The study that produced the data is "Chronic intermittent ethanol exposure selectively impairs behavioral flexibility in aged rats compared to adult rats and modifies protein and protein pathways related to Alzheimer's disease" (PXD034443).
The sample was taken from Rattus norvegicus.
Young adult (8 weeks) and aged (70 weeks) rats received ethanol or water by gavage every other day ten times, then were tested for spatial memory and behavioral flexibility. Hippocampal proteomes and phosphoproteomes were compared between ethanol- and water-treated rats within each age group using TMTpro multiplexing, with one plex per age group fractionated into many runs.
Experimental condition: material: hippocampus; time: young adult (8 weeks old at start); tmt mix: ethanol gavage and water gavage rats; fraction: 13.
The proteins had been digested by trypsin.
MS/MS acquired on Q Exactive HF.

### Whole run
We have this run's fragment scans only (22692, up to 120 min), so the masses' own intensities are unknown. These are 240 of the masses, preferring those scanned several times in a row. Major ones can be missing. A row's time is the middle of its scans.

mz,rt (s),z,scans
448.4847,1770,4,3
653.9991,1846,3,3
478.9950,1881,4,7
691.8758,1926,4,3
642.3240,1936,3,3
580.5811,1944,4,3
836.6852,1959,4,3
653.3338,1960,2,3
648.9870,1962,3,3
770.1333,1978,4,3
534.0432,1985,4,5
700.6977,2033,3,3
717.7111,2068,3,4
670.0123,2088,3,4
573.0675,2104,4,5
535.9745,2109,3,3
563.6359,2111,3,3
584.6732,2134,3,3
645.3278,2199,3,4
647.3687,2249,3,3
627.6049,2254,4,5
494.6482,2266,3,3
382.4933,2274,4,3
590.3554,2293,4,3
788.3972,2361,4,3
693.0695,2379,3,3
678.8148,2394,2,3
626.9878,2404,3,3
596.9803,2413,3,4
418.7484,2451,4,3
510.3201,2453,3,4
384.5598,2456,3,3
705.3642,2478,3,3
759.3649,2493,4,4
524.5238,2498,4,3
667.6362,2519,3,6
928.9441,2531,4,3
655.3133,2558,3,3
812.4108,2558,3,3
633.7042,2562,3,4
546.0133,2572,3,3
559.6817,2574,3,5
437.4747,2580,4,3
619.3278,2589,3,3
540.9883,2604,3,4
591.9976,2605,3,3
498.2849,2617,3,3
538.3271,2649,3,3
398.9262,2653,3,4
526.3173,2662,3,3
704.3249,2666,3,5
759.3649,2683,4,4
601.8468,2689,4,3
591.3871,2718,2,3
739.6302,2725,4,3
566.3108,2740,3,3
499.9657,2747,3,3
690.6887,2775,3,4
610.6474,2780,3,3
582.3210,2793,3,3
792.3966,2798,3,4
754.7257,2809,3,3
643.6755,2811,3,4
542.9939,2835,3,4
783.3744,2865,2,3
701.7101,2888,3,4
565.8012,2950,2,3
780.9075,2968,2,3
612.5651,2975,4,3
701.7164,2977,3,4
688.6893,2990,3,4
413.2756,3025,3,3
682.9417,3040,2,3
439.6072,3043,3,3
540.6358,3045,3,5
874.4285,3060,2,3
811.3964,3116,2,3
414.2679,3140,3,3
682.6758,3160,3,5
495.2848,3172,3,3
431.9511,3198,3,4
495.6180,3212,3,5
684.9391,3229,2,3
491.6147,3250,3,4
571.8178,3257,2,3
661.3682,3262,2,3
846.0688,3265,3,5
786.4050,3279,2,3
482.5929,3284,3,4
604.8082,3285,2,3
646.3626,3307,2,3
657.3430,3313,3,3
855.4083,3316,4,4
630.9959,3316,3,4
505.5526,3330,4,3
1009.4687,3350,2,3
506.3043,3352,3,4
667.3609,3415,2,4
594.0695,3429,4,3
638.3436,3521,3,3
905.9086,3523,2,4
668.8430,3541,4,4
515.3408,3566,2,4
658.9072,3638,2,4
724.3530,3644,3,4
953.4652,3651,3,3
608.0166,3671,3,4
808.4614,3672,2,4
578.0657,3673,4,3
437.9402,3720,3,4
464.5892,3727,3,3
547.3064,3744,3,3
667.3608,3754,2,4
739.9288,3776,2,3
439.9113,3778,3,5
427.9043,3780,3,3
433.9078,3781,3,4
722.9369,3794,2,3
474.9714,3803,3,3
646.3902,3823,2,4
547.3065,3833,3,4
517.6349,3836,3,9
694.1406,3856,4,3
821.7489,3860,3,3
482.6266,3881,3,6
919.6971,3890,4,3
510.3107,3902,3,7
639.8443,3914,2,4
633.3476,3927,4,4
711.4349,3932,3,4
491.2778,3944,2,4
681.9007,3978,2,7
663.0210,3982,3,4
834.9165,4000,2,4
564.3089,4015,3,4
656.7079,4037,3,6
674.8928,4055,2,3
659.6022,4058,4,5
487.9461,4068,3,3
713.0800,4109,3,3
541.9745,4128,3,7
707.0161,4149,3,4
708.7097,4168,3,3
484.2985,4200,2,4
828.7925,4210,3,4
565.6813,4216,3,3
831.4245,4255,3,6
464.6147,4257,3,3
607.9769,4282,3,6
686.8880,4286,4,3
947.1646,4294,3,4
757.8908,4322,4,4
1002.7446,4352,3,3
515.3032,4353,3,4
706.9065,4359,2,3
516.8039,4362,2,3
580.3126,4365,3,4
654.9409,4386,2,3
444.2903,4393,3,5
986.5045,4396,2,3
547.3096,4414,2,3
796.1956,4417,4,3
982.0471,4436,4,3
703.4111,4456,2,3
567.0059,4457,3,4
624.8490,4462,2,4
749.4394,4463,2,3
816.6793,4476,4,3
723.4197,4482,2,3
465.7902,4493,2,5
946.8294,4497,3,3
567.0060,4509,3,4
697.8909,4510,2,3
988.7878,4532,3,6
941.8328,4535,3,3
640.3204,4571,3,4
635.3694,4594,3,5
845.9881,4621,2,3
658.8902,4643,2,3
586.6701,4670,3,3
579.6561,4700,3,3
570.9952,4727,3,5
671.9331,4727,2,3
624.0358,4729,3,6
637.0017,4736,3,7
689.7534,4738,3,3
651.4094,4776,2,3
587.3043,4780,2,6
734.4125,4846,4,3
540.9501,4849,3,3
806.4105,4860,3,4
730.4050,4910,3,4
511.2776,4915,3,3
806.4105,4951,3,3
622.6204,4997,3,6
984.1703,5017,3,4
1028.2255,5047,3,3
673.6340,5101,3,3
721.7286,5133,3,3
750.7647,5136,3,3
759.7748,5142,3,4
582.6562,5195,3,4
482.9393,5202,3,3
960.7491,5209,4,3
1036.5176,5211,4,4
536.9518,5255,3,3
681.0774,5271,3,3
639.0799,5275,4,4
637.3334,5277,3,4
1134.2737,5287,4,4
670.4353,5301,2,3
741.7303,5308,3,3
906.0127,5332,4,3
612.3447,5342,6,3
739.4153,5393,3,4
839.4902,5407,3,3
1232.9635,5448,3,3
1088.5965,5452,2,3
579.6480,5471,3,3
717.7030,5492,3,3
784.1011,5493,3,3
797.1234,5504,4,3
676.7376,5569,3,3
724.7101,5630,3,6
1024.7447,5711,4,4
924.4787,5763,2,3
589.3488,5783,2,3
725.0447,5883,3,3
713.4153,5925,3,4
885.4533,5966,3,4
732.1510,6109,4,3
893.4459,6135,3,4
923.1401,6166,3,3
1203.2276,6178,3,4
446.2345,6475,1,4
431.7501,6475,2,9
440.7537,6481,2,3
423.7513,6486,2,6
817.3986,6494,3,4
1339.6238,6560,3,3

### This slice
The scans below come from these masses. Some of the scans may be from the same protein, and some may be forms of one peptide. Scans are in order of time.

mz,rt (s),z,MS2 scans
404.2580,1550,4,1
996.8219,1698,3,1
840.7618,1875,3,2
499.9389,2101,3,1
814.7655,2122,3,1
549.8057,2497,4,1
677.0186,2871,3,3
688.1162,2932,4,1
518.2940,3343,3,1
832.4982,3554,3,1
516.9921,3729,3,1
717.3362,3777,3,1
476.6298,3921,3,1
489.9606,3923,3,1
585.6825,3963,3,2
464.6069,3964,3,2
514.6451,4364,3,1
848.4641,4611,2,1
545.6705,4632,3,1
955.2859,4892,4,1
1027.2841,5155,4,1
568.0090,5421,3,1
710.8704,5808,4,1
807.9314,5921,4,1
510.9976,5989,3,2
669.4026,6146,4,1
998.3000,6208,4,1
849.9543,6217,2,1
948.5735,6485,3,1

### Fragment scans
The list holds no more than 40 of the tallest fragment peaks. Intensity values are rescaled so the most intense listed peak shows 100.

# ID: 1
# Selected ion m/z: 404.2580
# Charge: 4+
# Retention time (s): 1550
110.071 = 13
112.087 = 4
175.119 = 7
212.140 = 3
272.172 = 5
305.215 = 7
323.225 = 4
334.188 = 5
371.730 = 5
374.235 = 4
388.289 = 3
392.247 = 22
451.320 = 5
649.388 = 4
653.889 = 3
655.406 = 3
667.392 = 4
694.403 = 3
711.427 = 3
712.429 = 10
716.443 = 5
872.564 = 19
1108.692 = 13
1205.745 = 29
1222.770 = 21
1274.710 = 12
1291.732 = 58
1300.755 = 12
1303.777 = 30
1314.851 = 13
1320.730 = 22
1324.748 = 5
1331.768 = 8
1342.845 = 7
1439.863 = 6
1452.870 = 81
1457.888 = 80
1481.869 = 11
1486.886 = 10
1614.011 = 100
Annotated peaks: 1614.011 p, 1205.745 y8-NH3, 392.247 b1, 1222.770 y8, 872.564 y5, 1108.692 y7-NH3, 1314.851 a7, 1342.845 b7, 305.215 cleaved tag, 175.119 y1, 272.172 y2, 371.730 b4^2, 112.087 R-NH3 immonium
What it could be:
1. [+304.2071]-SPPRPAK[+304.2071]PR (0.99)

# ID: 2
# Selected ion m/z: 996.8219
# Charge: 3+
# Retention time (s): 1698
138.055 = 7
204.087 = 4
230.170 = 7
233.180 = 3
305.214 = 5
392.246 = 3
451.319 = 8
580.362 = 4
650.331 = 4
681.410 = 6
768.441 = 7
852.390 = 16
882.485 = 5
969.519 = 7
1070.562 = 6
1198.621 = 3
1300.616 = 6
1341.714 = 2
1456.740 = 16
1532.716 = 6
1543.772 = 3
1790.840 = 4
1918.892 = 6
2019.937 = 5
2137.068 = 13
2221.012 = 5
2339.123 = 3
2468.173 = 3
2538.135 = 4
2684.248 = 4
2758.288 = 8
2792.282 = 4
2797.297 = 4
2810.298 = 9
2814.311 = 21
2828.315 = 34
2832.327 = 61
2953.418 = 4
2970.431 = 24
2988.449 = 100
Annotated peaks: 2988.449 p, 852.390 b5, 1456.740 b8, 2137.068 y14, 451.319 y1, 768.441 y4, 969.519 y6, 1532.716 y11, 1918.892 b12, 681.410 y3, 1070.562 y7, 305.214 cleaved tag, 2221.012 b15, 882.485 y5, 2019.937 b13, 2538.135 b18, 1790.840 b11, 650.331 b3, 580.362 y2, 1543.772 b9, 2339.123 y16, 2468.173 y17, 1198.621 y8, 392.246 b1, 1341.714 b7
What it could be:
1. [+304.2071]-SEESN[+0.9840]GK[+304.2071]DSSC[+57.0215]QTSNSTEK[+304.2071] (0.98)

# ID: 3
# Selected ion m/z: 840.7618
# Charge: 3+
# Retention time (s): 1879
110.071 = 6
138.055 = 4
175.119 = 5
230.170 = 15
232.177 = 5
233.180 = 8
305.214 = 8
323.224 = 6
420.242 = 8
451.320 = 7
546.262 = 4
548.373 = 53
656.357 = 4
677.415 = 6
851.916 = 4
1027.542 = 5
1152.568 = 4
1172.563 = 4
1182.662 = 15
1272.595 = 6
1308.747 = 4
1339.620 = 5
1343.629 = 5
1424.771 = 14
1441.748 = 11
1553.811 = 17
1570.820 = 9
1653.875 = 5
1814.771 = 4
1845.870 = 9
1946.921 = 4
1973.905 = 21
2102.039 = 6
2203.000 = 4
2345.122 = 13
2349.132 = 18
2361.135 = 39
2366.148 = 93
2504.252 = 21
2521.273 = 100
Annotated peaks: 548.373 y2, 1182.662 b5, 420.242 b1, 305.214 cleaved tag, 451.320 y1, 677.415 y3, 656.357 b6^2
What it could be:
1. [+304.2071]-DTNK[+304.2071]DEEEC[+57.0215]NEPK[+304.2071] (0.99)

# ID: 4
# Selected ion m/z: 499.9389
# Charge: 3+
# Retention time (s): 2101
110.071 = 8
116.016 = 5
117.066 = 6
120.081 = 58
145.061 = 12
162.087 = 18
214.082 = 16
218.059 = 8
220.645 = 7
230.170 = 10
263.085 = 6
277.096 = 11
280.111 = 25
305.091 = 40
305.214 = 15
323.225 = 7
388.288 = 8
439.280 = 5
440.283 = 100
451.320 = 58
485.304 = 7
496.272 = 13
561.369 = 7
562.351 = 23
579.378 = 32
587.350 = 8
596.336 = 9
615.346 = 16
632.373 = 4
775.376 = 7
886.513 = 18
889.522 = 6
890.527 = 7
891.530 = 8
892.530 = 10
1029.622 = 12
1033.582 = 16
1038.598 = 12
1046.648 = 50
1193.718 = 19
Annotated peaks: 451.320 y1, 120.081 F immonium, 579.378 y2, 562.351 y2-NH3, 305.214 cleaved tag, 561.369 y2-H2O, 890.527 y4 M+1, 889.522 y4
What it could be:
1. [+304.2071]-SGC[+57.0215]FYQK[+304.2071] (0.95)

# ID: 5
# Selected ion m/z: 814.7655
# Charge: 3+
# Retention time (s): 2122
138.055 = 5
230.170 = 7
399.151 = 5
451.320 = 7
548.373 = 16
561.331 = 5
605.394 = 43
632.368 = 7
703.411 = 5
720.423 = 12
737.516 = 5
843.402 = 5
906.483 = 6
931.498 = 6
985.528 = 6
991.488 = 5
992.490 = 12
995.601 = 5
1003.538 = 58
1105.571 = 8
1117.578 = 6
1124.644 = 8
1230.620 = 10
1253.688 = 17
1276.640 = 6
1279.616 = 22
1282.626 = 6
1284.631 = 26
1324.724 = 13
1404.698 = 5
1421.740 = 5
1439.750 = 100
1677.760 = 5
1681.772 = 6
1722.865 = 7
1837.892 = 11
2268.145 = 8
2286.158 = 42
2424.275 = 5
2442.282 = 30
Annotated peaks: 1439.750 b7, 1003.538 y7, 605.394 y3, 2442.282 p, 1253.688 b5, 548.373 y2, 1324.724 b6, 720.423 y4, 1837.892 b11, 1124.644 b4, 1722.865 b10, 451.320 y1, 985.528 y7-H2O, 906.483 y6, 1421.740 b7-H2O, 995.601 b3, 737.516 b1, 399.151 internal DPGE
What it could be:
1. [+304.2071]-K[+304.2071]EEEEADPGEDGPK[+304.2071] (0.99)

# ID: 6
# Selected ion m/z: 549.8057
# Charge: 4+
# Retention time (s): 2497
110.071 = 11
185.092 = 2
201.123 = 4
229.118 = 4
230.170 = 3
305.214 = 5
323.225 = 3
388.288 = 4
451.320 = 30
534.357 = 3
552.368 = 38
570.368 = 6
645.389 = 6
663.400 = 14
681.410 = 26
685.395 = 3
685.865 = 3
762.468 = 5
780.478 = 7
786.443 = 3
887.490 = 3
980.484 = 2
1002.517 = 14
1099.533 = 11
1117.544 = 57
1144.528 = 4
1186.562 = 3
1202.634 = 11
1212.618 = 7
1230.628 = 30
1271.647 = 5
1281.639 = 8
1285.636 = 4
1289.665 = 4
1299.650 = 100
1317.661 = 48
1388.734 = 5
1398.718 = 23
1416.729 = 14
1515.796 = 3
Annotated peaks: 1299.650 b9-H2O, 1117.544 b7, 1317.661 b9, 552.368 y2, 451.320 y1, 1230.628 b8, 681.410 y3, 1398.718 b10-H2O, 663.400 y3-H2O, 1002.517 b6, 1416.729 b10, 110.071 H immonium, 1099.533 b7-H2O, 1202.634 a8, 1212.618 b8-H2O, 780.478 y4, 570.368 b2, 762.468 y4-H2O, 305.214 cleaved tag, 1388.734 a10, 201.123 internal LS, 1289.665 a9, 229.118 internal DL, 786.443 b4, 1515.796 b11, 685.395 b3, 534.357 y2-H2O, 887.490 b5
What it could be:
1. HK[+304.2071]DTTDDLSVVETK[+304.2071] (0.99)

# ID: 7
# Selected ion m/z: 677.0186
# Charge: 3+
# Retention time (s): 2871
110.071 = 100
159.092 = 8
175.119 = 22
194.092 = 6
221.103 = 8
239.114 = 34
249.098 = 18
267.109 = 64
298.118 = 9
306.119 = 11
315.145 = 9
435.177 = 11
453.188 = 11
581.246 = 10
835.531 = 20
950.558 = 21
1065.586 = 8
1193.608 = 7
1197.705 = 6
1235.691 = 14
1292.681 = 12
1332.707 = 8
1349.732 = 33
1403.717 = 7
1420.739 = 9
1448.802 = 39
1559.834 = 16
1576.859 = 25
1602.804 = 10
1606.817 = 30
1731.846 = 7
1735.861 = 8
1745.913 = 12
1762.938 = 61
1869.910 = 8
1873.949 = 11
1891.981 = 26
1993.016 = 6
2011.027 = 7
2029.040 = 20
Annotated peaks: 110.071 H immonium, 267.109 b2, 1762.938 y12, 1448.802 y10, 239.114 a2, 1349.732 y9, 1891.981 y13, 1576.859 y11, 175.119 y1, 950.558 y5, 2029.040 p, 835.531 y4, 249.098 b2-H2O, 1559.834 y11-NH3, 1235.691 y8, 1745.913 y12-NH3, 435.177 b3-H2O, 453.188 b3, 581.246 b4, 315.145 internal WQ, 159.092 W immonium, 1332.707 y9-NH3, 1065.586 y6
What it could be:
1. HEWQVNGLDDIK[+304.2071]DR (0.99)

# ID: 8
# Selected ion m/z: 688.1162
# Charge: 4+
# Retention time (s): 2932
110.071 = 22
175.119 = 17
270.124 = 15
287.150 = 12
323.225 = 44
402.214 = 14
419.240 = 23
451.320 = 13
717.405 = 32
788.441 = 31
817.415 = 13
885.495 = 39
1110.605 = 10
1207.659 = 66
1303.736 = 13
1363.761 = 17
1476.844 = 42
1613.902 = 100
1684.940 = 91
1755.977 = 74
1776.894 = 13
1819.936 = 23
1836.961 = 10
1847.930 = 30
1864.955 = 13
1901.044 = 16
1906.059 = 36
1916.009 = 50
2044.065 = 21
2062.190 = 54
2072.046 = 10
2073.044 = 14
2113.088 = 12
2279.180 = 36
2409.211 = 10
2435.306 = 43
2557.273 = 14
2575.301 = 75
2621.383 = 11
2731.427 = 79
Annotated peaks: 1613.902 y15, 1684.940 y16, 1755.977 y17, 1207.659 y12, 1916.009 y18, 1476.844 y14, 885.495 y8, 717.405 y6, 788.441 y7, 1847.930 b14-NH3, 419.240 y3, 110.071 H immonium, 2044.065 y19, 1363.761 y13, 175.119 y1, 402.214 y3-NH3, 2073.044 b17-NH3, 817.415 b4-NH3, 1776.894 b13-NH3, 1864.955 b14, 2113.088 y20-H2O, 1836.961 a14, 1110.605 y11, 2072.046 b17-H2O
What it could be:
1. [+304.2071]-QWSQC[+57.0215]AAHLRPPGAPAGLQPFR (0.99)

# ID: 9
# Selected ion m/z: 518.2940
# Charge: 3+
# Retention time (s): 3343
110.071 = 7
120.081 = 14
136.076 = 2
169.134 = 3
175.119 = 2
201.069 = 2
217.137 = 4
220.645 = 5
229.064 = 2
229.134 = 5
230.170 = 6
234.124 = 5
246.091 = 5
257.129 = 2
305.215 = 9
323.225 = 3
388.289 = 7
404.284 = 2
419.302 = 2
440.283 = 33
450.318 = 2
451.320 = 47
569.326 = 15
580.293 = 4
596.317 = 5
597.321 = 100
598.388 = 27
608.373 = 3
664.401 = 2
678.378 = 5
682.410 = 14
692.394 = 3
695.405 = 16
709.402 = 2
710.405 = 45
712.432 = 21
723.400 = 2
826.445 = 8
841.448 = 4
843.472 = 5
Annotated peaks: 597.321 b2, 451.320 y1, 710.405 b3, 440.283 a1, 598.388 y2, 712.432 y3, 695.405 y3-NH3, 569.326 a2, 682.410 a3, 120.081 F immonium, 305.215 cleaved tag, 826.445 y4-NH3, 246.091 internal MN, 843.472 y4, 841.448 b4, 692.394 b3-H2O, 136.076 Y immonium
What it could be:
1. [+304.2071]-YEIMNFK[+304.2071] (0.99)

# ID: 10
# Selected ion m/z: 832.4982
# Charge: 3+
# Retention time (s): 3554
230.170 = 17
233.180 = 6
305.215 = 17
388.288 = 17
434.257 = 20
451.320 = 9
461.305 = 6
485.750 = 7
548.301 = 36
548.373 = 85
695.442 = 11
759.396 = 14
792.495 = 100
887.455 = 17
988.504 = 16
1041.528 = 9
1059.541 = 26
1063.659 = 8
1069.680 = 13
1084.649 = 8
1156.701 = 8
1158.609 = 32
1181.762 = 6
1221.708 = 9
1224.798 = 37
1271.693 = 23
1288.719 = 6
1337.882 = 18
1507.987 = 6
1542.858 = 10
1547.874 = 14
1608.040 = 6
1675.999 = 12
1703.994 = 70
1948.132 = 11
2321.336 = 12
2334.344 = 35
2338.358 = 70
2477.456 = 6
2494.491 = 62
Annotated peaks: 792.495 y4, 548.373 y2, 1703.994 b10, 1224.798 y5, 548.301 b2, 1158.609 b8, 1059.541 b7, 1271.693 b9, 434.257 b1, 1337.882 y6, 887.455 b5, 305.215 cleaved tag, 988.504 b6, 759.396 b4, 1675.999 a10, 695.442 y3, 1948.132 b12, 1041.528 b7-H2O, 451.320 y1, 1507.987 y8
What it could be:
1. [+304.2071]-ENPNQTAVIK[+304.2071]PFPK[+304.2071] (0.99)

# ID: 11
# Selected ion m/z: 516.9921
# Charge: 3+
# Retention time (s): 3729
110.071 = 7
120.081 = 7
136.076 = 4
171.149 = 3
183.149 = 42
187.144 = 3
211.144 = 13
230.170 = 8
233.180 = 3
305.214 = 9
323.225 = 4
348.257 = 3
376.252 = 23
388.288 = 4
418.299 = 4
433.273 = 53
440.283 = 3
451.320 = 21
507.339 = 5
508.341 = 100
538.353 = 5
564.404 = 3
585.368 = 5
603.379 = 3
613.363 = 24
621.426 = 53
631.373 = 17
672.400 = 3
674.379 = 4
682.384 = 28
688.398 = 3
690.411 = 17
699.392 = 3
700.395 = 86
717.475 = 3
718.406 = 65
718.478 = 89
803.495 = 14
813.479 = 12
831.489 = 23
Annotated peaks: 508.341 y2, 718.478 y4, 700.395 b5-H2O, 718.406 b5, 433.273 b2, 621.426 y3, 183.149 internal LP-CO, 613.363 b4-H2O, 376.252 b1, 831.489 b6, 451.320 y1, 631.373 b4, 690.411 a5, 803.495 a6, 211.144 internal LP, 813.479 b6-H2O, 305.214 cleaved tag, 348.257 a1, 603.379 a4
What it could be:
1. [+304.2071]-AGPTSLPLGK[+304.2071] (0.99)

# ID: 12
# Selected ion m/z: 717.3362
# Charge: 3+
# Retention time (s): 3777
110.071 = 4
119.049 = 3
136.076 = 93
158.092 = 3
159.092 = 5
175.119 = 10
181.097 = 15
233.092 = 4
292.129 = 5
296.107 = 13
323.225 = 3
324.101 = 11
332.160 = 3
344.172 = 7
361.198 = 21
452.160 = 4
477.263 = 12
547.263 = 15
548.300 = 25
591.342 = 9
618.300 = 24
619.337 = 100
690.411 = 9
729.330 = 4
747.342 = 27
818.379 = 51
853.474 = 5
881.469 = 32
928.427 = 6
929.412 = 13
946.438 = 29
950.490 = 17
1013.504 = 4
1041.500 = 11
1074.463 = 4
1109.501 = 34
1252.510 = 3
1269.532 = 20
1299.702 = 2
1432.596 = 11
Annotated peaks: 619.337 b4, 136.076 Y immonium, 818.379 y7, 1109.501 y9, 881.469 b6, 946.438 y8, 747.342 y6, 548.300 b3, 618.300 y5, 361.198 y2, 1269.532 y10, 547.263 y4, 929.412 y8-NH3, 296.107 internal YC[+57.0215]-CO, 477.263 b2, 1041.500 b7, 1432.596 y11, 324.101 internal YC[+57.0215], 175.119 y1, 591.342 a4, 344.172 y2-NH3, 928.427 y8-H2O, 292.129 internal YQ, 159.092 W immonium, 853.474 a6, 1013.504 a7, 729.330 y6-H2O, 452.160 internal C[+57.0215]YQ, 1252.510 y10-NH3, 158.092 y1-NH3
What it could be:
1. [+304.2071]-GDAAVYC[+57.0215]YQAEAGEWR (0.99)

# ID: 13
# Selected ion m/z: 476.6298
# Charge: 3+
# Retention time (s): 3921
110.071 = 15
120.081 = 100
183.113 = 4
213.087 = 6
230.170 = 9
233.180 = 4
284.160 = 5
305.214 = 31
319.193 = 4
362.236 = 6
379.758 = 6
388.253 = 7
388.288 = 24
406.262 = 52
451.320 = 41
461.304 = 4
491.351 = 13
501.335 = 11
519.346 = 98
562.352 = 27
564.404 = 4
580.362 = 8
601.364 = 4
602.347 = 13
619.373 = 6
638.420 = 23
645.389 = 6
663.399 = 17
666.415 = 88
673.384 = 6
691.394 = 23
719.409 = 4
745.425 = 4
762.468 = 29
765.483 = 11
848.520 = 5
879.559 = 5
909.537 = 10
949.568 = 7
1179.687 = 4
Annotated peaks: 120.081 F immonium, 519.346 b2, 666.415 b3, 406.262 b1, 451.320 y1, 305.214 cleaved tag, 762.468 y4, 562.352 y2-H2O, 638.420 a3, 663.399 y3, 491.351 a2, 501.335 b2-H2O, 765.483 b4, 909.537 y5, 580.362 y2, 645.389 y3-H2O, 213.087 internal T[-18.0106]E, 848.520 b5, 183.113 internal VT[-18.0106]
What it could be:
1. [+304.2071]-TLFVT[-18.0106]EK[+304.2071] (0.85)
2. other (0.15)

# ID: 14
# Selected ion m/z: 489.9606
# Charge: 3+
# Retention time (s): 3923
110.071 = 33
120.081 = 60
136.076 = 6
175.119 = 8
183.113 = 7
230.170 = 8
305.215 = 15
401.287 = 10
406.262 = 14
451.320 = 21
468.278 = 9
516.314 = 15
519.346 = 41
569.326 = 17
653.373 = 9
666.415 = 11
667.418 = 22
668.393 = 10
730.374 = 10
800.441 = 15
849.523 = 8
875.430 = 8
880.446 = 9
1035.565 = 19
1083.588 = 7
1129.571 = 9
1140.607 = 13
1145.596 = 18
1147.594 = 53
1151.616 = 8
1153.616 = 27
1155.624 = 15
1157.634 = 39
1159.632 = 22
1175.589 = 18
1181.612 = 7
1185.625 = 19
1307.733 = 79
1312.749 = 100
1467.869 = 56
Annotated peaks: 120.081 F immonium, 1467.869 p, 519.346 b2, 451.320 y1, 305.215 cleaved tag, 406.262 b1, 666.415 b3
What it could be:
1. [+304.2071]-TLFVTEK[+304.2071] plus a sodium ion in place of a proton (+21.982 Da), site not determined (0.40)
2. other (0.60)

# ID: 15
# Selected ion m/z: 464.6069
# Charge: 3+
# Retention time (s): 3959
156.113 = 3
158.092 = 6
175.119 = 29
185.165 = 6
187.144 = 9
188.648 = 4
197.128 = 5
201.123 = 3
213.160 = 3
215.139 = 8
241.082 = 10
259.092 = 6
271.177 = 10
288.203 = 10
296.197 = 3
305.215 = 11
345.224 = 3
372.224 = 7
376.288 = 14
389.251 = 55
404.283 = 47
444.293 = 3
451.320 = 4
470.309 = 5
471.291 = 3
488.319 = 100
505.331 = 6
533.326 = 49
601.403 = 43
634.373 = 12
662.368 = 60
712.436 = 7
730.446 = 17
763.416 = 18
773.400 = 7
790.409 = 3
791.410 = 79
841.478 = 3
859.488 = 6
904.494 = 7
Annotated peaks: 488.319 y4, 791.410 b4, 662.368 b3, 389.251 y3, 533.326 b2, 404.283 b1, 601.403 y5, 175.119 y1, 763.416 a4, 730.446 y6, 376.288 a1, 634.373 a3, 305.215 cleaved tag, 241.082 internal EE-H2O, 288.203 y2, 271.177 y2-NH3, 187.144 internal TL-CO, 215.139 internal TL, 712.436 y6-H2O, 773.400 b4-H2O, 372.224 y3-NH3, 904.494 b5, 158.092 y1-NH3, 185.165 internal IV-CO, 859.488 y7, 259.092 internal EE, 505.331 a2, 197.128 internal TL-H2O, 470.309 y4-H2O, 471.291 y4-NH3, 201.123 internal VT, 213.160 internal IV, 841.478 y7-H2O
What it could be:
1. [+304.2071]-VEEEIVTLR (0.99)

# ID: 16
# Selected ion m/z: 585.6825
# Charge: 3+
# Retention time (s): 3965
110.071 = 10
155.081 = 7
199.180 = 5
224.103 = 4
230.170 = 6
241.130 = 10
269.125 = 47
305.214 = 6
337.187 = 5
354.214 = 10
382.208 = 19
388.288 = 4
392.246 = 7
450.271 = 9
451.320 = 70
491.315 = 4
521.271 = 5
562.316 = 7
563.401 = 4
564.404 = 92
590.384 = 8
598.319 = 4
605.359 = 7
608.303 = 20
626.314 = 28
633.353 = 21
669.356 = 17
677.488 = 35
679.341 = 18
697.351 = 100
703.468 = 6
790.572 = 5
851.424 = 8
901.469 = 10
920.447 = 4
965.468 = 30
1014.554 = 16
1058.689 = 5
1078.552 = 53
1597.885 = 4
Annotated peaks: 697.351 b4, 564.404 y2, 451.320 y1, 1078.552 b8, 269.125 internal PGN, 677.488 y3, 965.468 b7, 626.314 b3, 633.353 b4-CH4SO, 608.303 b3-H2O, 382.208 internal PGNL, 679.341 b4-H2O, 669.356 a4, 1014.554 b8-CH4SO, 901.469 b7-CH4SO, 851.424 b6, 392.246 b1, 562.316 b3-CH4SO, 155.081 internal PG, 305.214 cleaved tag, 790.572 y4, 1058.689 y7, 521.271 b2-H2O, 598.319 a3
What it could be:
1. [+304.2071]-SM[+15.9949]SAPGNLLLK[+304.2071] (0.99)

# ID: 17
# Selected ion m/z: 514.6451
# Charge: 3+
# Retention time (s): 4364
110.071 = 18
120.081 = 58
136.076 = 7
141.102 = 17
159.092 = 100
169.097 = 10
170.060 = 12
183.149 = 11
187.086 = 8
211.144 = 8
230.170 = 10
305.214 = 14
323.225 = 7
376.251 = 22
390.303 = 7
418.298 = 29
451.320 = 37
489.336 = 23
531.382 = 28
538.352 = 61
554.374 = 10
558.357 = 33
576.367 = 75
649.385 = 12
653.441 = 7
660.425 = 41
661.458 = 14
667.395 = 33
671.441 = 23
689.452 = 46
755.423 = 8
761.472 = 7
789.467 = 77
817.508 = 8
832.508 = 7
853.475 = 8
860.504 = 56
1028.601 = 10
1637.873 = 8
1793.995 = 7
Annotated peaks: 159.092 W immonium, 576.367 b3, 538.352 y2, 689.452 b4, 451.320 y1, 558.357 b3-H2O, 667.395 y3, 671.441 b4-H2O, 489.336 b2, 376.251 b1, 305.214 cleaved tag, 661.458 a4, 649.385 y3-H2O, 853.475 y4
What it could be:
1. [+304.2071]-AISIWESK[+304.2071] (0.99)

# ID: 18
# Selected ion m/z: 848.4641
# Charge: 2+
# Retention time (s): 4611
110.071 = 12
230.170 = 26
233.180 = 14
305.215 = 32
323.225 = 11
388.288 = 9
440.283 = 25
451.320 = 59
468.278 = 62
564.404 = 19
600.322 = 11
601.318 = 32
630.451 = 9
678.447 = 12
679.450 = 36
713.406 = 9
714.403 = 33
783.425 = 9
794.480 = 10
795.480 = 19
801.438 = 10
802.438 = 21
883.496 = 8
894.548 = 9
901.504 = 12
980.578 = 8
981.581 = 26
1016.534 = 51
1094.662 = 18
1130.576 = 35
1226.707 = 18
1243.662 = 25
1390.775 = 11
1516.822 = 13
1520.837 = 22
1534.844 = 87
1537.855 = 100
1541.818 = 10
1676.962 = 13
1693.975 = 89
Annotated peaks: 1130.576 b8-NH3, 305.215 cleaved tag, 1243.662 b9-H2O
What it could be:
1. [+304.2071]-C[+57.0215]QLSSLPGNIFR (0.60)
2. other (0.40)

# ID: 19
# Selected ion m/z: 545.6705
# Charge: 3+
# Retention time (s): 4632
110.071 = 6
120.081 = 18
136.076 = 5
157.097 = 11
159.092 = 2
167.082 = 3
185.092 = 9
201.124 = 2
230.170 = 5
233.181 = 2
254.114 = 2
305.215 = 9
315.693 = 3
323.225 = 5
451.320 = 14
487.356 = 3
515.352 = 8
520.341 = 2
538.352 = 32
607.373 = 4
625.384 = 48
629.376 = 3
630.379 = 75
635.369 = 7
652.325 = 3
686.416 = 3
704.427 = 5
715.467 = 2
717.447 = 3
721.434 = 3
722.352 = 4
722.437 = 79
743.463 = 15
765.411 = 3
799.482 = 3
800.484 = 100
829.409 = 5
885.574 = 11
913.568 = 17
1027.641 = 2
Annotated peaks: 800.484 b5, 722.437 y4, 630.379 b3, 625.384 y3, 538.352 y2, 913.568 b6, 743.463 b4, 451.320 y1, 885.574 a6, 157.097 internal PS-CO, 185.092 internal PS, 305.215 cleaved tag, 515.352 b2, 704.427 y4-H2O, 607.373 y3-H2O, 167.082 internal PS-H2O, 487.356 a2, 715.467 a4, 520.341 y2-H2O
What it could be:
1. [+304.2071]-PLDIGLPSSK[+304.2071] (0.99)

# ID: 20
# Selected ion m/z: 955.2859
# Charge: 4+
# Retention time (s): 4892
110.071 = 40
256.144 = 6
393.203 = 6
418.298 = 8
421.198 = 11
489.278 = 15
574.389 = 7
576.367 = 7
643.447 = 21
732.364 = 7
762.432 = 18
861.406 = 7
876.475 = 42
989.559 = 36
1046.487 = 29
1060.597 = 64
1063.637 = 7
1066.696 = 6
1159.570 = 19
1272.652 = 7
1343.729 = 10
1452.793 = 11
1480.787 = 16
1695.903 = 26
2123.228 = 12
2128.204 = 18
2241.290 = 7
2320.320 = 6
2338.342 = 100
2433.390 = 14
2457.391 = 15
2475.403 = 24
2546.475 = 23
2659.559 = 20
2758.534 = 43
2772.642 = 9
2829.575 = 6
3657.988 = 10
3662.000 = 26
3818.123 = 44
Annotated peaks: 2338.342 y20, 1060.597 b8, 3818.123 p, 2758.534 y23, 876.475 b6, 110.071 H immonium, 989.559 b7, 1046.487 y10, 1695.903 y17, 2475.403 y21, 2546.475 b19, 643.447 internal PIK[+304.2071], 2659.559 b20, 1159.570 y11, 2128.204 y18, 762.432 b5, 1480.787 b11, 489.278 y5, 2457.391 y21-H2O, 2433.390 b18, 2123.228 b14, 1452.793 a11, 421.198 internal PWH, 1343.729 b10, 2772.642 b21, 418.298 b1, 2241.290 y19, 732.364 y7, 861.406 y8, 576.367 b3, 1272.652 y12, 1063.637 internal PWHPIK[+304.2071], 2320.320 y20-H2O, 2829.575 y24
What it could be:
1. [+304.2071]-LGTGENLAPWHPIK[+304.2071]PGGVLILGQEQDTVGGR (0.99)

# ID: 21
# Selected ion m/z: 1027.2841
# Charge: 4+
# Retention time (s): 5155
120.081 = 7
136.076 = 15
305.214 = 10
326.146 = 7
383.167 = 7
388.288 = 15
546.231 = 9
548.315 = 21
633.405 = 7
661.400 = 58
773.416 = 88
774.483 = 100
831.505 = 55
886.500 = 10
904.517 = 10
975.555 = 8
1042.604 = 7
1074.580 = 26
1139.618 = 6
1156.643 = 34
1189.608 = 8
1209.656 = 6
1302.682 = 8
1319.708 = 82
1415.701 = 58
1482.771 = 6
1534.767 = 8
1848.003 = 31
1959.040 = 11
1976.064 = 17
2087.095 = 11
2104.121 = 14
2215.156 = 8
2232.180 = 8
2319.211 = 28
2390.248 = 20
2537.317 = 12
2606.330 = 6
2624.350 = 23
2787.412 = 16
Annotated peaks: 774.483 b4, 773.416 y7, 1319.708 b9, 661.400 b3, 1415.701 y13, 831.505 b5, 1156.643 b8, 1848.003 y14, 2319.211 y18, 1074.580 y10, 2624.350 y21, 548.315 b2, 2390.248 y19, 1976.064 y15, 2787.412 y22, 136.076 Y immonium, 2104.121 y16, 2537.317 y20, 1959.040 y15-NH3, 2087.095 y16-NH3, 305.214 cleaved tag, 886.500 y8, 2232.180 y17, 1189.608 y11, 1302.682 b9-NH3, 2215.156 y17-NH3, 120.081 F immonium, 1042.604 b7, 383.167 internal GPNN, 326.146 internal PNN, 633.405 a3, 2606.330 y21-H2O, 1482.771 b10, 1139.618 b8-NH3
What it could be:
1. [+304.2071]-GWLLGPNNYYSFASQQQK[+304.2071]PEDSTIPSTELAR (0.99)

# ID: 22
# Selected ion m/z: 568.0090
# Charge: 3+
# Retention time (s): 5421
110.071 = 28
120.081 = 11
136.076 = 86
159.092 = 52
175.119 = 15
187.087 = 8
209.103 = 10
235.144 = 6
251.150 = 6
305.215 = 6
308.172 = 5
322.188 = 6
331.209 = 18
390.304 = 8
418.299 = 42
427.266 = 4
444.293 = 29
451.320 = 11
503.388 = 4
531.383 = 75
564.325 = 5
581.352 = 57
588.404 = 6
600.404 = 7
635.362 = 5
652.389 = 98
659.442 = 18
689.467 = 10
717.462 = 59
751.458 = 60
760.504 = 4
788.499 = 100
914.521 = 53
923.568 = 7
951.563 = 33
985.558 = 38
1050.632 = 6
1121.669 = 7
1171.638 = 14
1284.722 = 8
Annotated peaks: 788.499 b4, 652.389 y6, 136.076 Y immonium, 531.383 b2, 751.458 y7, 717.462 b3, 581.352 y5, 914.521 y8, 159.092 W immonium, 418.299 b1, 985.558 y9, 951.563 b5, 444.293 y4, 110.071 H immonium, 331.209 y3, 175.119 y1, 1171.638 y10, 209.103 internal AH, 689.467 a3, 390.304 a1, 1284.722 y11, 1121.669 b7, 923.568 a5, 251.150 internal HL, 1050.632 b6, 305.215 cleaved tag, 322.188 internal AHL, 308.172 internal VAH, 564.325 y5-NH3, 635.362 y6-NH3, 427.266 y4-NH3, 760.504 a4, 503.388 a2
What it could be:
1. [+304.2071]-LLWAYVAHLGVR (0.99)

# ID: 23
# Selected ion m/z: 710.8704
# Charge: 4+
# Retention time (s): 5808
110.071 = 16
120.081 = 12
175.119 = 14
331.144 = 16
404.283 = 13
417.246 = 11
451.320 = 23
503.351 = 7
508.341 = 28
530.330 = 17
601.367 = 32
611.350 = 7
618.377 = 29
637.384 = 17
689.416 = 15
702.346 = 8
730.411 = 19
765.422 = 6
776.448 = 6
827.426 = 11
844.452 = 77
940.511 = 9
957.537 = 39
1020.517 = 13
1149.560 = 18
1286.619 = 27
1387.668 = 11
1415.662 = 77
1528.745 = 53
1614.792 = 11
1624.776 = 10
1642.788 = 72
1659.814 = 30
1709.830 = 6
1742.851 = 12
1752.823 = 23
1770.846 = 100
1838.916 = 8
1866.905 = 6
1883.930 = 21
Annotated peaks: 1770.846 b13, 844.452 y7, 1415.662 b10, 1642.788 b12, 1528.745 b11, 957.537 y8, 601.367 y5, 618.377 b3, 1286.619 b9, 1752.823 b13-H2O, 1883.930 b14, 730.411 y6, 1149.560 b8, 530.330 y4, 110.071 H immonium, 689.416 b4, 175.119 y1, 1020.517 b7, 404.283 b1, 1742.851 a13, 417.246 y3, 827.426 y7-NH3, 1614.792 a12, 1387.668 a10, 1624.776 b12-H2O, 940.511 y8-NH3, 503.351 b2, 1866.905 b14-NH3, 776.448 b5
What it could be:
1. [+304.2071]-VVDASEDEHELNQLLNEALLER (0.99)

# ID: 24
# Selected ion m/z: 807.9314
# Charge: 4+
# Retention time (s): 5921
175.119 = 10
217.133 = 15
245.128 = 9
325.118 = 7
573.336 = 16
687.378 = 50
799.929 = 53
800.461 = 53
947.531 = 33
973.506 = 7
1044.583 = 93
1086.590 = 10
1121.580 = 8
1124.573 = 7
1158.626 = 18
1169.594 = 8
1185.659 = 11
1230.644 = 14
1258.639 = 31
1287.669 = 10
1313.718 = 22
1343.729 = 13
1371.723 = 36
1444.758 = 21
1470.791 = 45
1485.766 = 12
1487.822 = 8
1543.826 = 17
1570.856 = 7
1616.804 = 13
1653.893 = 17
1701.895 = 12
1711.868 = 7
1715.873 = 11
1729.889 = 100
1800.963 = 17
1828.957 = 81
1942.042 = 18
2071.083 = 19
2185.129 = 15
Annotated peaks: 1729.889 b13, 1044.583 y9, 1828.957 b14, 800.461 y7, 799.929 b12^2, 687.378 y6, 1470.791 b11, 1371.723 b10, 947.531 y8, 1258.639 b9, 2071.083 b16, 1158.626 y10, 1942.042 b15, 1800.963 a14, 573.336 y5, 2185.129 b17, 217.133 internal PF-CO, 1230.644 a9, 1343.729 a10, 1701.895 a13, 175.119 y1, 1287.669 y11, 245.128 internal PF, 1121.580 b8, 1711.868 b13-H2O
What it could be:
1. [+304.2071]-LGDPAEYAHLVQMVIENPFLNGEVIR (0.99)

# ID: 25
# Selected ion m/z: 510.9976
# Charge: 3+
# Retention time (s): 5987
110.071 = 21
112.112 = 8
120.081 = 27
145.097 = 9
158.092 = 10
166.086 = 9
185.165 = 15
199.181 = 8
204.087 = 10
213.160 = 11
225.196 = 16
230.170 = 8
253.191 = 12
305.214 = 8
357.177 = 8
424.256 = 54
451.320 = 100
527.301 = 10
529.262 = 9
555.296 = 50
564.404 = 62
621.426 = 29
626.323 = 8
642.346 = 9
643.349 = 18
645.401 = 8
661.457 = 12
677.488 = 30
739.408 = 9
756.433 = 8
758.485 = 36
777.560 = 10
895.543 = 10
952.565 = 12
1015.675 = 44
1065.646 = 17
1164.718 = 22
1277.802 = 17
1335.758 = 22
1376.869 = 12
Annotated peaks: 451.320 y1, 564.404 y2, 677.488 y3, 145.097 a2, 529.262 b5, 642.346 b6, 305.214 cleaved tag, 357.177 internal LEN
What it could be:
1. TALENLIVLLK[+304.2071] (0.99)

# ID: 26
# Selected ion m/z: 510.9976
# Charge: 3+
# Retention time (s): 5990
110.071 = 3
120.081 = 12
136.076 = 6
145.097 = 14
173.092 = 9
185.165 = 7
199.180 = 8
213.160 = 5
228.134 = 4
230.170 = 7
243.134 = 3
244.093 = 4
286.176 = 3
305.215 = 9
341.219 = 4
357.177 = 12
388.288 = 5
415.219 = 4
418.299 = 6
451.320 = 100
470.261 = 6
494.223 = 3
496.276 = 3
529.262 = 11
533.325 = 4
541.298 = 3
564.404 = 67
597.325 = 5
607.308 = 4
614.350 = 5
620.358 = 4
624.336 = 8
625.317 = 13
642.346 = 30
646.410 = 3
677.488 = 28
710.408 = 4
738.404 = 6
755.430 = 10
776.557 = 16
Same precursor as scan 25 and at about the same time. Shared peaks include scan 25's b5, b6, y1, y2 and y3.
Annotated peaks: 451.320 y1, 564.404 y2, 642.346 b6, 677.488 y3, 776.557 y4, 145.097 a2, 625.317 b6-NH3, 357.177 internal LEN, 529.262 b5, 755.430 b7, 305.215 cleaved tag, 173.092 b2, 624.336 b6-H2O, 185.165 internal IV-CO, 738.404 b7-NH3, 470.261 internal LENL, 614.350 a6, 213.160 internal IV, 244.093 internal EN, 341.219 internal NLI, 228.134 internal NL, 415.219 b4, 243.134 internal LE, 286.176 b3
What it could be:
1. TALENLIVLLK[+304.2071] (0.99)

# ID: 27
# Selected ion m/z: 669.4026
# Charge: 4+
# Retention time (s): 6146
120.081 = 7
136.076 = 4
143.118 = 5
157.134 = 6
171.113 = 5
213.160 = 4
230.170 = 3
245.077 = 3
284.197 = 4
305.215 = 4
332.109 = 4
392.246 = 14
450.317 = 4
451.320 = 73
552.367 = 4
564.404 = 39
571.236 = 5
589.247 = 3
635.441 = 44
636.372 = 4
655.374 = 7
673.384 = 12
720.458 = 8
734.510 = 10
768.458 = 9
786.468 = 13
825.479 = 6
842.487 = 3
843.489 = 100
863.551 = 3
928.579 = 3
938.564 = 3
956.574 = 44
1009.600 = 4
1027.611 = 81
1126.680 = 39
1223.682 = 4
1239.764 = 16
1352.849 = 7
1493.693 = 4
Annotated peaks: 843.489 b6, 1027.611 b8, 451.320 y1, 635.441 y3, 956.574 b7, 564.404 y2, 1126.680 b9, 1239.764 b10, 392.246 b1, 786.468 b5, 673.384 b4, 734.510 y4, 768.458 b5-H2O, 655.374 b4-H2O, 1352.849 b11, 825.479 b6-H2O, 171.113 internal IG, 143.118 internal IG-CO, 1223.682 y9, 305.215 cleaved tag, 332.109 internal SDE, 284.197 internal IGI, 1009.600 b8-H2O, 213.160 internal VI, 938.564 b7-H2O, 928.579 a7, 863.551 y5, 245.077 internal DE
What it could be:
1. [+304.2071]-SPPSIGIAVILVGTSDEVAIK[+304.2071] (0.99)

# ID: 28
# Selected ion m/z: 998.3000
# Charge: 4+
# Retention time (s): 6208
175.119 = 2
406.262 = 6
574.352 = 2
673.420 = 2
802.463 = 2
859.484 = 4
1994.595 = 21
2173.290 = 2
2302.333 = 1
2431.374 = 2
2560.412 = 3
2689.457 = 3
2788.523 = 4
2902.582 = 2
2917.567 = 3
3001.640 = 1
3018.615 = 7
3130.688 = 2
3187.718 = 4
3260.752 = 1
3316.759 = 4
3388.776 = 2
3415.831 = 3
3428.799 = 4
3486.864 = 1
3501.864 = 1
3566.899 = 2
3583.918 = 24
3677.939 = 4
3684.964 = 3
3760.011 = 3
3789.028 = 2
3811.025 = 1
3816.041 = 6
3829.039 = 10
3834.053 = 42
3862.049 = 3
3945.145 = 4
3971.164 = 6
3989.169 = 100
Annotated peaks: 3583.918 b27-H2O, 3018.615 y23, 3816.041 b29, 406.262 b1, 2788.523 y21, 859.484 b6, 2689.457 y20, 2917.567 y22, 2560.412 y19, 3684.964 b28-H2O, 2431.374 y18, 2173.290 y16, 3566.899 y29-H2O, 802.463 b5, 673.420 b4, 175.119 y1, 574.352 b3, 3260.752 b24, 2302.333 y17
What it could be:
1. [+304.2071]-TPAVEGLTEVEEEELRAELAK[+304.2071]VEEEIVTLR (0.99)

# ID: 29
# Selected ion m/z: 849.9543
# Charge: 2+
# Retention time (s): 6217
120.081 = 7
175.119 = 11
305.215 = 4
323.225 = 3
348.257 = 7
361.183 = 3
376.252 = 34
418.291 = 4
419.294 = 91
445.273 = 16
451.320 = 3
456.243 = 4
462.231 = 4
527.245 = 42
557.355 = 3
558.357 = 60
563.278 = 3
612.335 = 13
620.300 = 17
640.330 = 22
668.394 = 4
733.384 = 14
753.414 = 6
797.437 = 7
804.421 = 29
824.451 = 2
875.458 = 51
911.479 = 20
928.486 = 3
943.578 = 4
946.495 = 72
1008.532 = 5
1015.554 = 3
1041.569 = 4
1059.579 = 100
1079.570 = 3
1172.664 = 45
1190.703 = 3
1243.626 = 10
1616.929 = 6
Annotated peaks: 1059.579 y11, 946.495 y10, 875.458 y9, 1172.664 y12, 527.245 b2, 376.252 b1, 804.421 y8, 640.330 b3, 620.300 y6, 733.384 y7, 612.335 a3, 175.119 y1, 348.257 a1, 753.414 b4, 305.215 cleaved tag, 1041.569 y11-H2O, 462.231 y4, 361.183 y3, 563.278 y5, 928.486 y10-H2O, 824.451 b5
What it could be:
1. [+304.2071]-AC[+47.9847]LLAAALGTTGER (0.90)

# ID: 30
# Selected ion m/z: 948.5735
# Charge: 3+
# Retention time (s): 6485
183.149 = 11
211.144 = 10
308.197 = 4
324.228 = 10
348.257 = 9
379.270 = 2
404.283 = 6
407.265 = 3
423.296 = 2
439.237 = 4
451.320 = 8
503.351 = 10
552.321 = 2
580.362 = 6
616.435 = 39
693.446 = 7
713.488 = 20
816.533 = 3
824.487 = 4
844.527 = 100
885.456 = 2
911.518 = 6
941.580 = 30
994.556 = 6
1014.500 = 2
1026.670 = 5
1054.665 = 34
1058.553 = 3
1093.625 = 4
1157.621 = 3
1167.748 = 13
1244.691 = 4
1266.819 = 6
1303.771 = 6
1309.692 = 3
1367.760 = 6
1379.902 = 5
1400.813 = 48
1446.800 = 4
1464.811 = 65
Annotated peaks: 844.527 b5, 1464.811 y10, 1400.813 y10-CH4SO, 616.435 b3, 1054.665 b7, 941.580 b6, 713.488 b4, 1167.748 b8, 183.149 internal LP-CO, 211.144 internal LP, 503.351 b2, 324.228 internal PIL, 451.320 y1, 693.446 y3, 911.518 y5, 1367.760 y9, 580.362 y2, 1266.819 b9, 404.283 b1, 994.556 y6-CH4SO, 1379.902 b10, 1026.670 a7, 824.487 y4, 439.237 internal LPMP, 1093.625 y7-CH4SO, 1446.800 y10-H2O, 308.197 internal LPP, 816.533 a5, 1058.553 y6, 407.265 internal VLPP, 1157.621 y7, 423.296 internal PILV, 552.321 internal PMPIL
What it could be:
1. [+304.2071]-VVLPMPILVLPPIVM[+15.9949]SMLEK[+304.2071] (0.99)

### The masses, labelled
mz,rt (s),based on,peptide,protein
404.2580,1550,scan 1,[+304.2071]-SPPRPAK[+304.2071]PR,Mobp
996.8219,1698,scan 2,[+304.2071]-SEESN[+0.9840]GK[+304.2071]DSSC[+57.0215]QTSNSTEK[+304.2071],Bcas1
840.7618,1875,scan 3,[+304.2071]-DTNK[+304.2071]DEEEC[+57.0215]NEPK[+304.2071],Hectd1
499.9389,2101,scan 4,[+304.2071]-SGC[+57.0215]FYQK[+304.2071],Mobp
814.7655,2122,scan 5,[+304.2071]-K[+304.2071]EEEEADPGEDGPK[+304.2071],Cacna1a
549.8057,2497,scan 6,HK[+304.2071]DTTDDLSVVETK[+304.2071],Gjc3
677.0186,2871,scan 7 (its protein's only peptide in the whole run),HEWQVNGLDDIK[+304.2071]DR,Cfl2 (rests on one peptide)
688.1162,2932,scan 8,[+304.2071]-QWSQC[+57.0215]AAHLRPPGAPAGLQPFR,Kbtbd11
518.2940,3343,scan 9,[+304.2071]-YEIMNFK[+304.2071],Grm5
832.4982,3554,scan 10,[+304.2071]-ENPNQTAVIK[+304.2071]PFPK[+304.2071],Grm5
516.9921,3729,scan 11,[+304.2071]-AGPTSLPLGK[+304.2071],Bcas1
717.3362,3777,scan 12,[+304.2071]-GDAAVYC[+57.0215]YQAEAGEWR,Kbtbd11
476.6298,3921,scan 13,[+304.2071]-TLFVT[-18.0106]EK[+304.2071],Sfxn5
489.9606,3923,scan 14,[+304.2071]-TLFVTEK[+304.2071] with a sodium ion in place of a proton (+21.982 Da) (unlocalised) (only a guess),"Sfxn5, if the peptide is right"
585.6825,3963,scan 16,[+304.2071]-SM[+15.9949]SAPGNLLLK[+304.2071],Camkk1
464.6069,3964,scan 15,[+304.2071]-VEEEIVTLR,Tpd52l2
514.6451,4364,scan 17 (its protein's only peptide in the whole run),[+304.2071]-AISIWESK[+304.2071],Nt5m (rests on one peptide)
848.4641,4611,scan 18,[+304.2071]-C[+57.0215]QLSSLPGNIFR (uncertain),"Rtn4rl2, if the peptide is right"
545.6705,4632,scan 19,[+304.2071]-PLDIGLPSSK[+304.2071],Grin2b
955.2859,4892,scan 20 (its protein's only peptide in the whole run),[+304.2071]-LGTGENLAPWHPIK[+304.2071]PGGVLILGQEQDTVGGR,Nptx2 (rests on one peptide)
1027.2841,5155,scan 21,[+304.2071]-GWLLGPNNYYSFASQQQK[+304.2071]PEDSTIPSTELAR,Psmd8
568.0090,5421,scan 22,[+304.2071]-LLWAYVAHLGVR,Gjc3
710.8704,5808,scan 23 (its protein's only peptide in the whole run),[+304.2071]-VVDASEDEHELNQLLNEALLER,Adcy3 (rests on one peptide)
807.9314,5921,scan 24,[+304.2071]-LGDPAEYAHLVQMVIENPFLNGEVIR,Hsd17b10
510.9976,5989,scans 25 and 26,TALENLIVLLK[+304.2071],Hectd1
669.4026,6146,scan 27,[+304.2071]-SPPSIGIAVILVGTSDEVAIK[+304.2071],Grin2b
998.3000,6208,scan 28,[+304.2071]-TPAVEGLTEVEEEELRAELAK[+304.2071]VEEEIVTLR,Tpd52l2
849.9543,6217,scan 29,[+304.2071]-AC[+47.9847]LLAAALGTTGER,Kbtbd11
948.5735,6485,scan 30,[+304.2071]-VVLPMPILVLPPIVM[+15.9949]SMLEK[+304.2071],Sfxn5

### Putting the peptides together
- Scans 1 and 4: 2 peptides of Myelin-associated oligodendrocyte basic protein (Mobp, Q63327). These scans cover residues 49-55 and 98-106 of its 170 residues.
- Scans 2 and 11: 2 peptides of Breast carcinoma-amplified sequence 1 homolog (Bcas1, Q3ZB98). These scans cover residues 366-375 and 461-479 of its 589 residues.
- Scans 3, 25 and 26: 2 peptides of E3 ubiquitin-protein ligase (Hectd1, D3ZLS5). These scans cover residues 499-511 and 891-901 of its 2610 residues.
- Scans 6 and 22: 2 peptides of Gap junction protein (Gjc3, F1LPT0). These scans cover residues 133-144 and 241-254 of its 257 residues.
- Scans 8, 12 and 29: 3 peptides of Kelch repeat and BTB domain containing 11 (Kbtbd11, D4A5J1). These scans cover residues 300-313, 329-344 and 541-562 of its 633 residues.
- Scans 9 and 10: 2 peptides of Metabotropic glutamate receptor 5 (Grm5, P31424). These scans cover residues 465-471 and 940-953 of its 1203 residues.
- Scans 13 and 30: 2 peptides of Sideroflexin-5 (Sfxn5, Q8CFD0). These scans cover residues 54-60 and 259-278 of its 342 residues. Scan 14 may belong here too.
- Scans 15 and 28: 2 peptides of Tumor protein D54 (Tpd52l2, Q6PCT3). These scans cover residues 35-64 of its 220 residues.
- Scans 19 and 27: 2 peptides of Glutamate receptor ionotropic, NMDA 2B (Grin2b, Q00960). These scans cover residues 31-51 and 1022-1031 of its 1482 residues.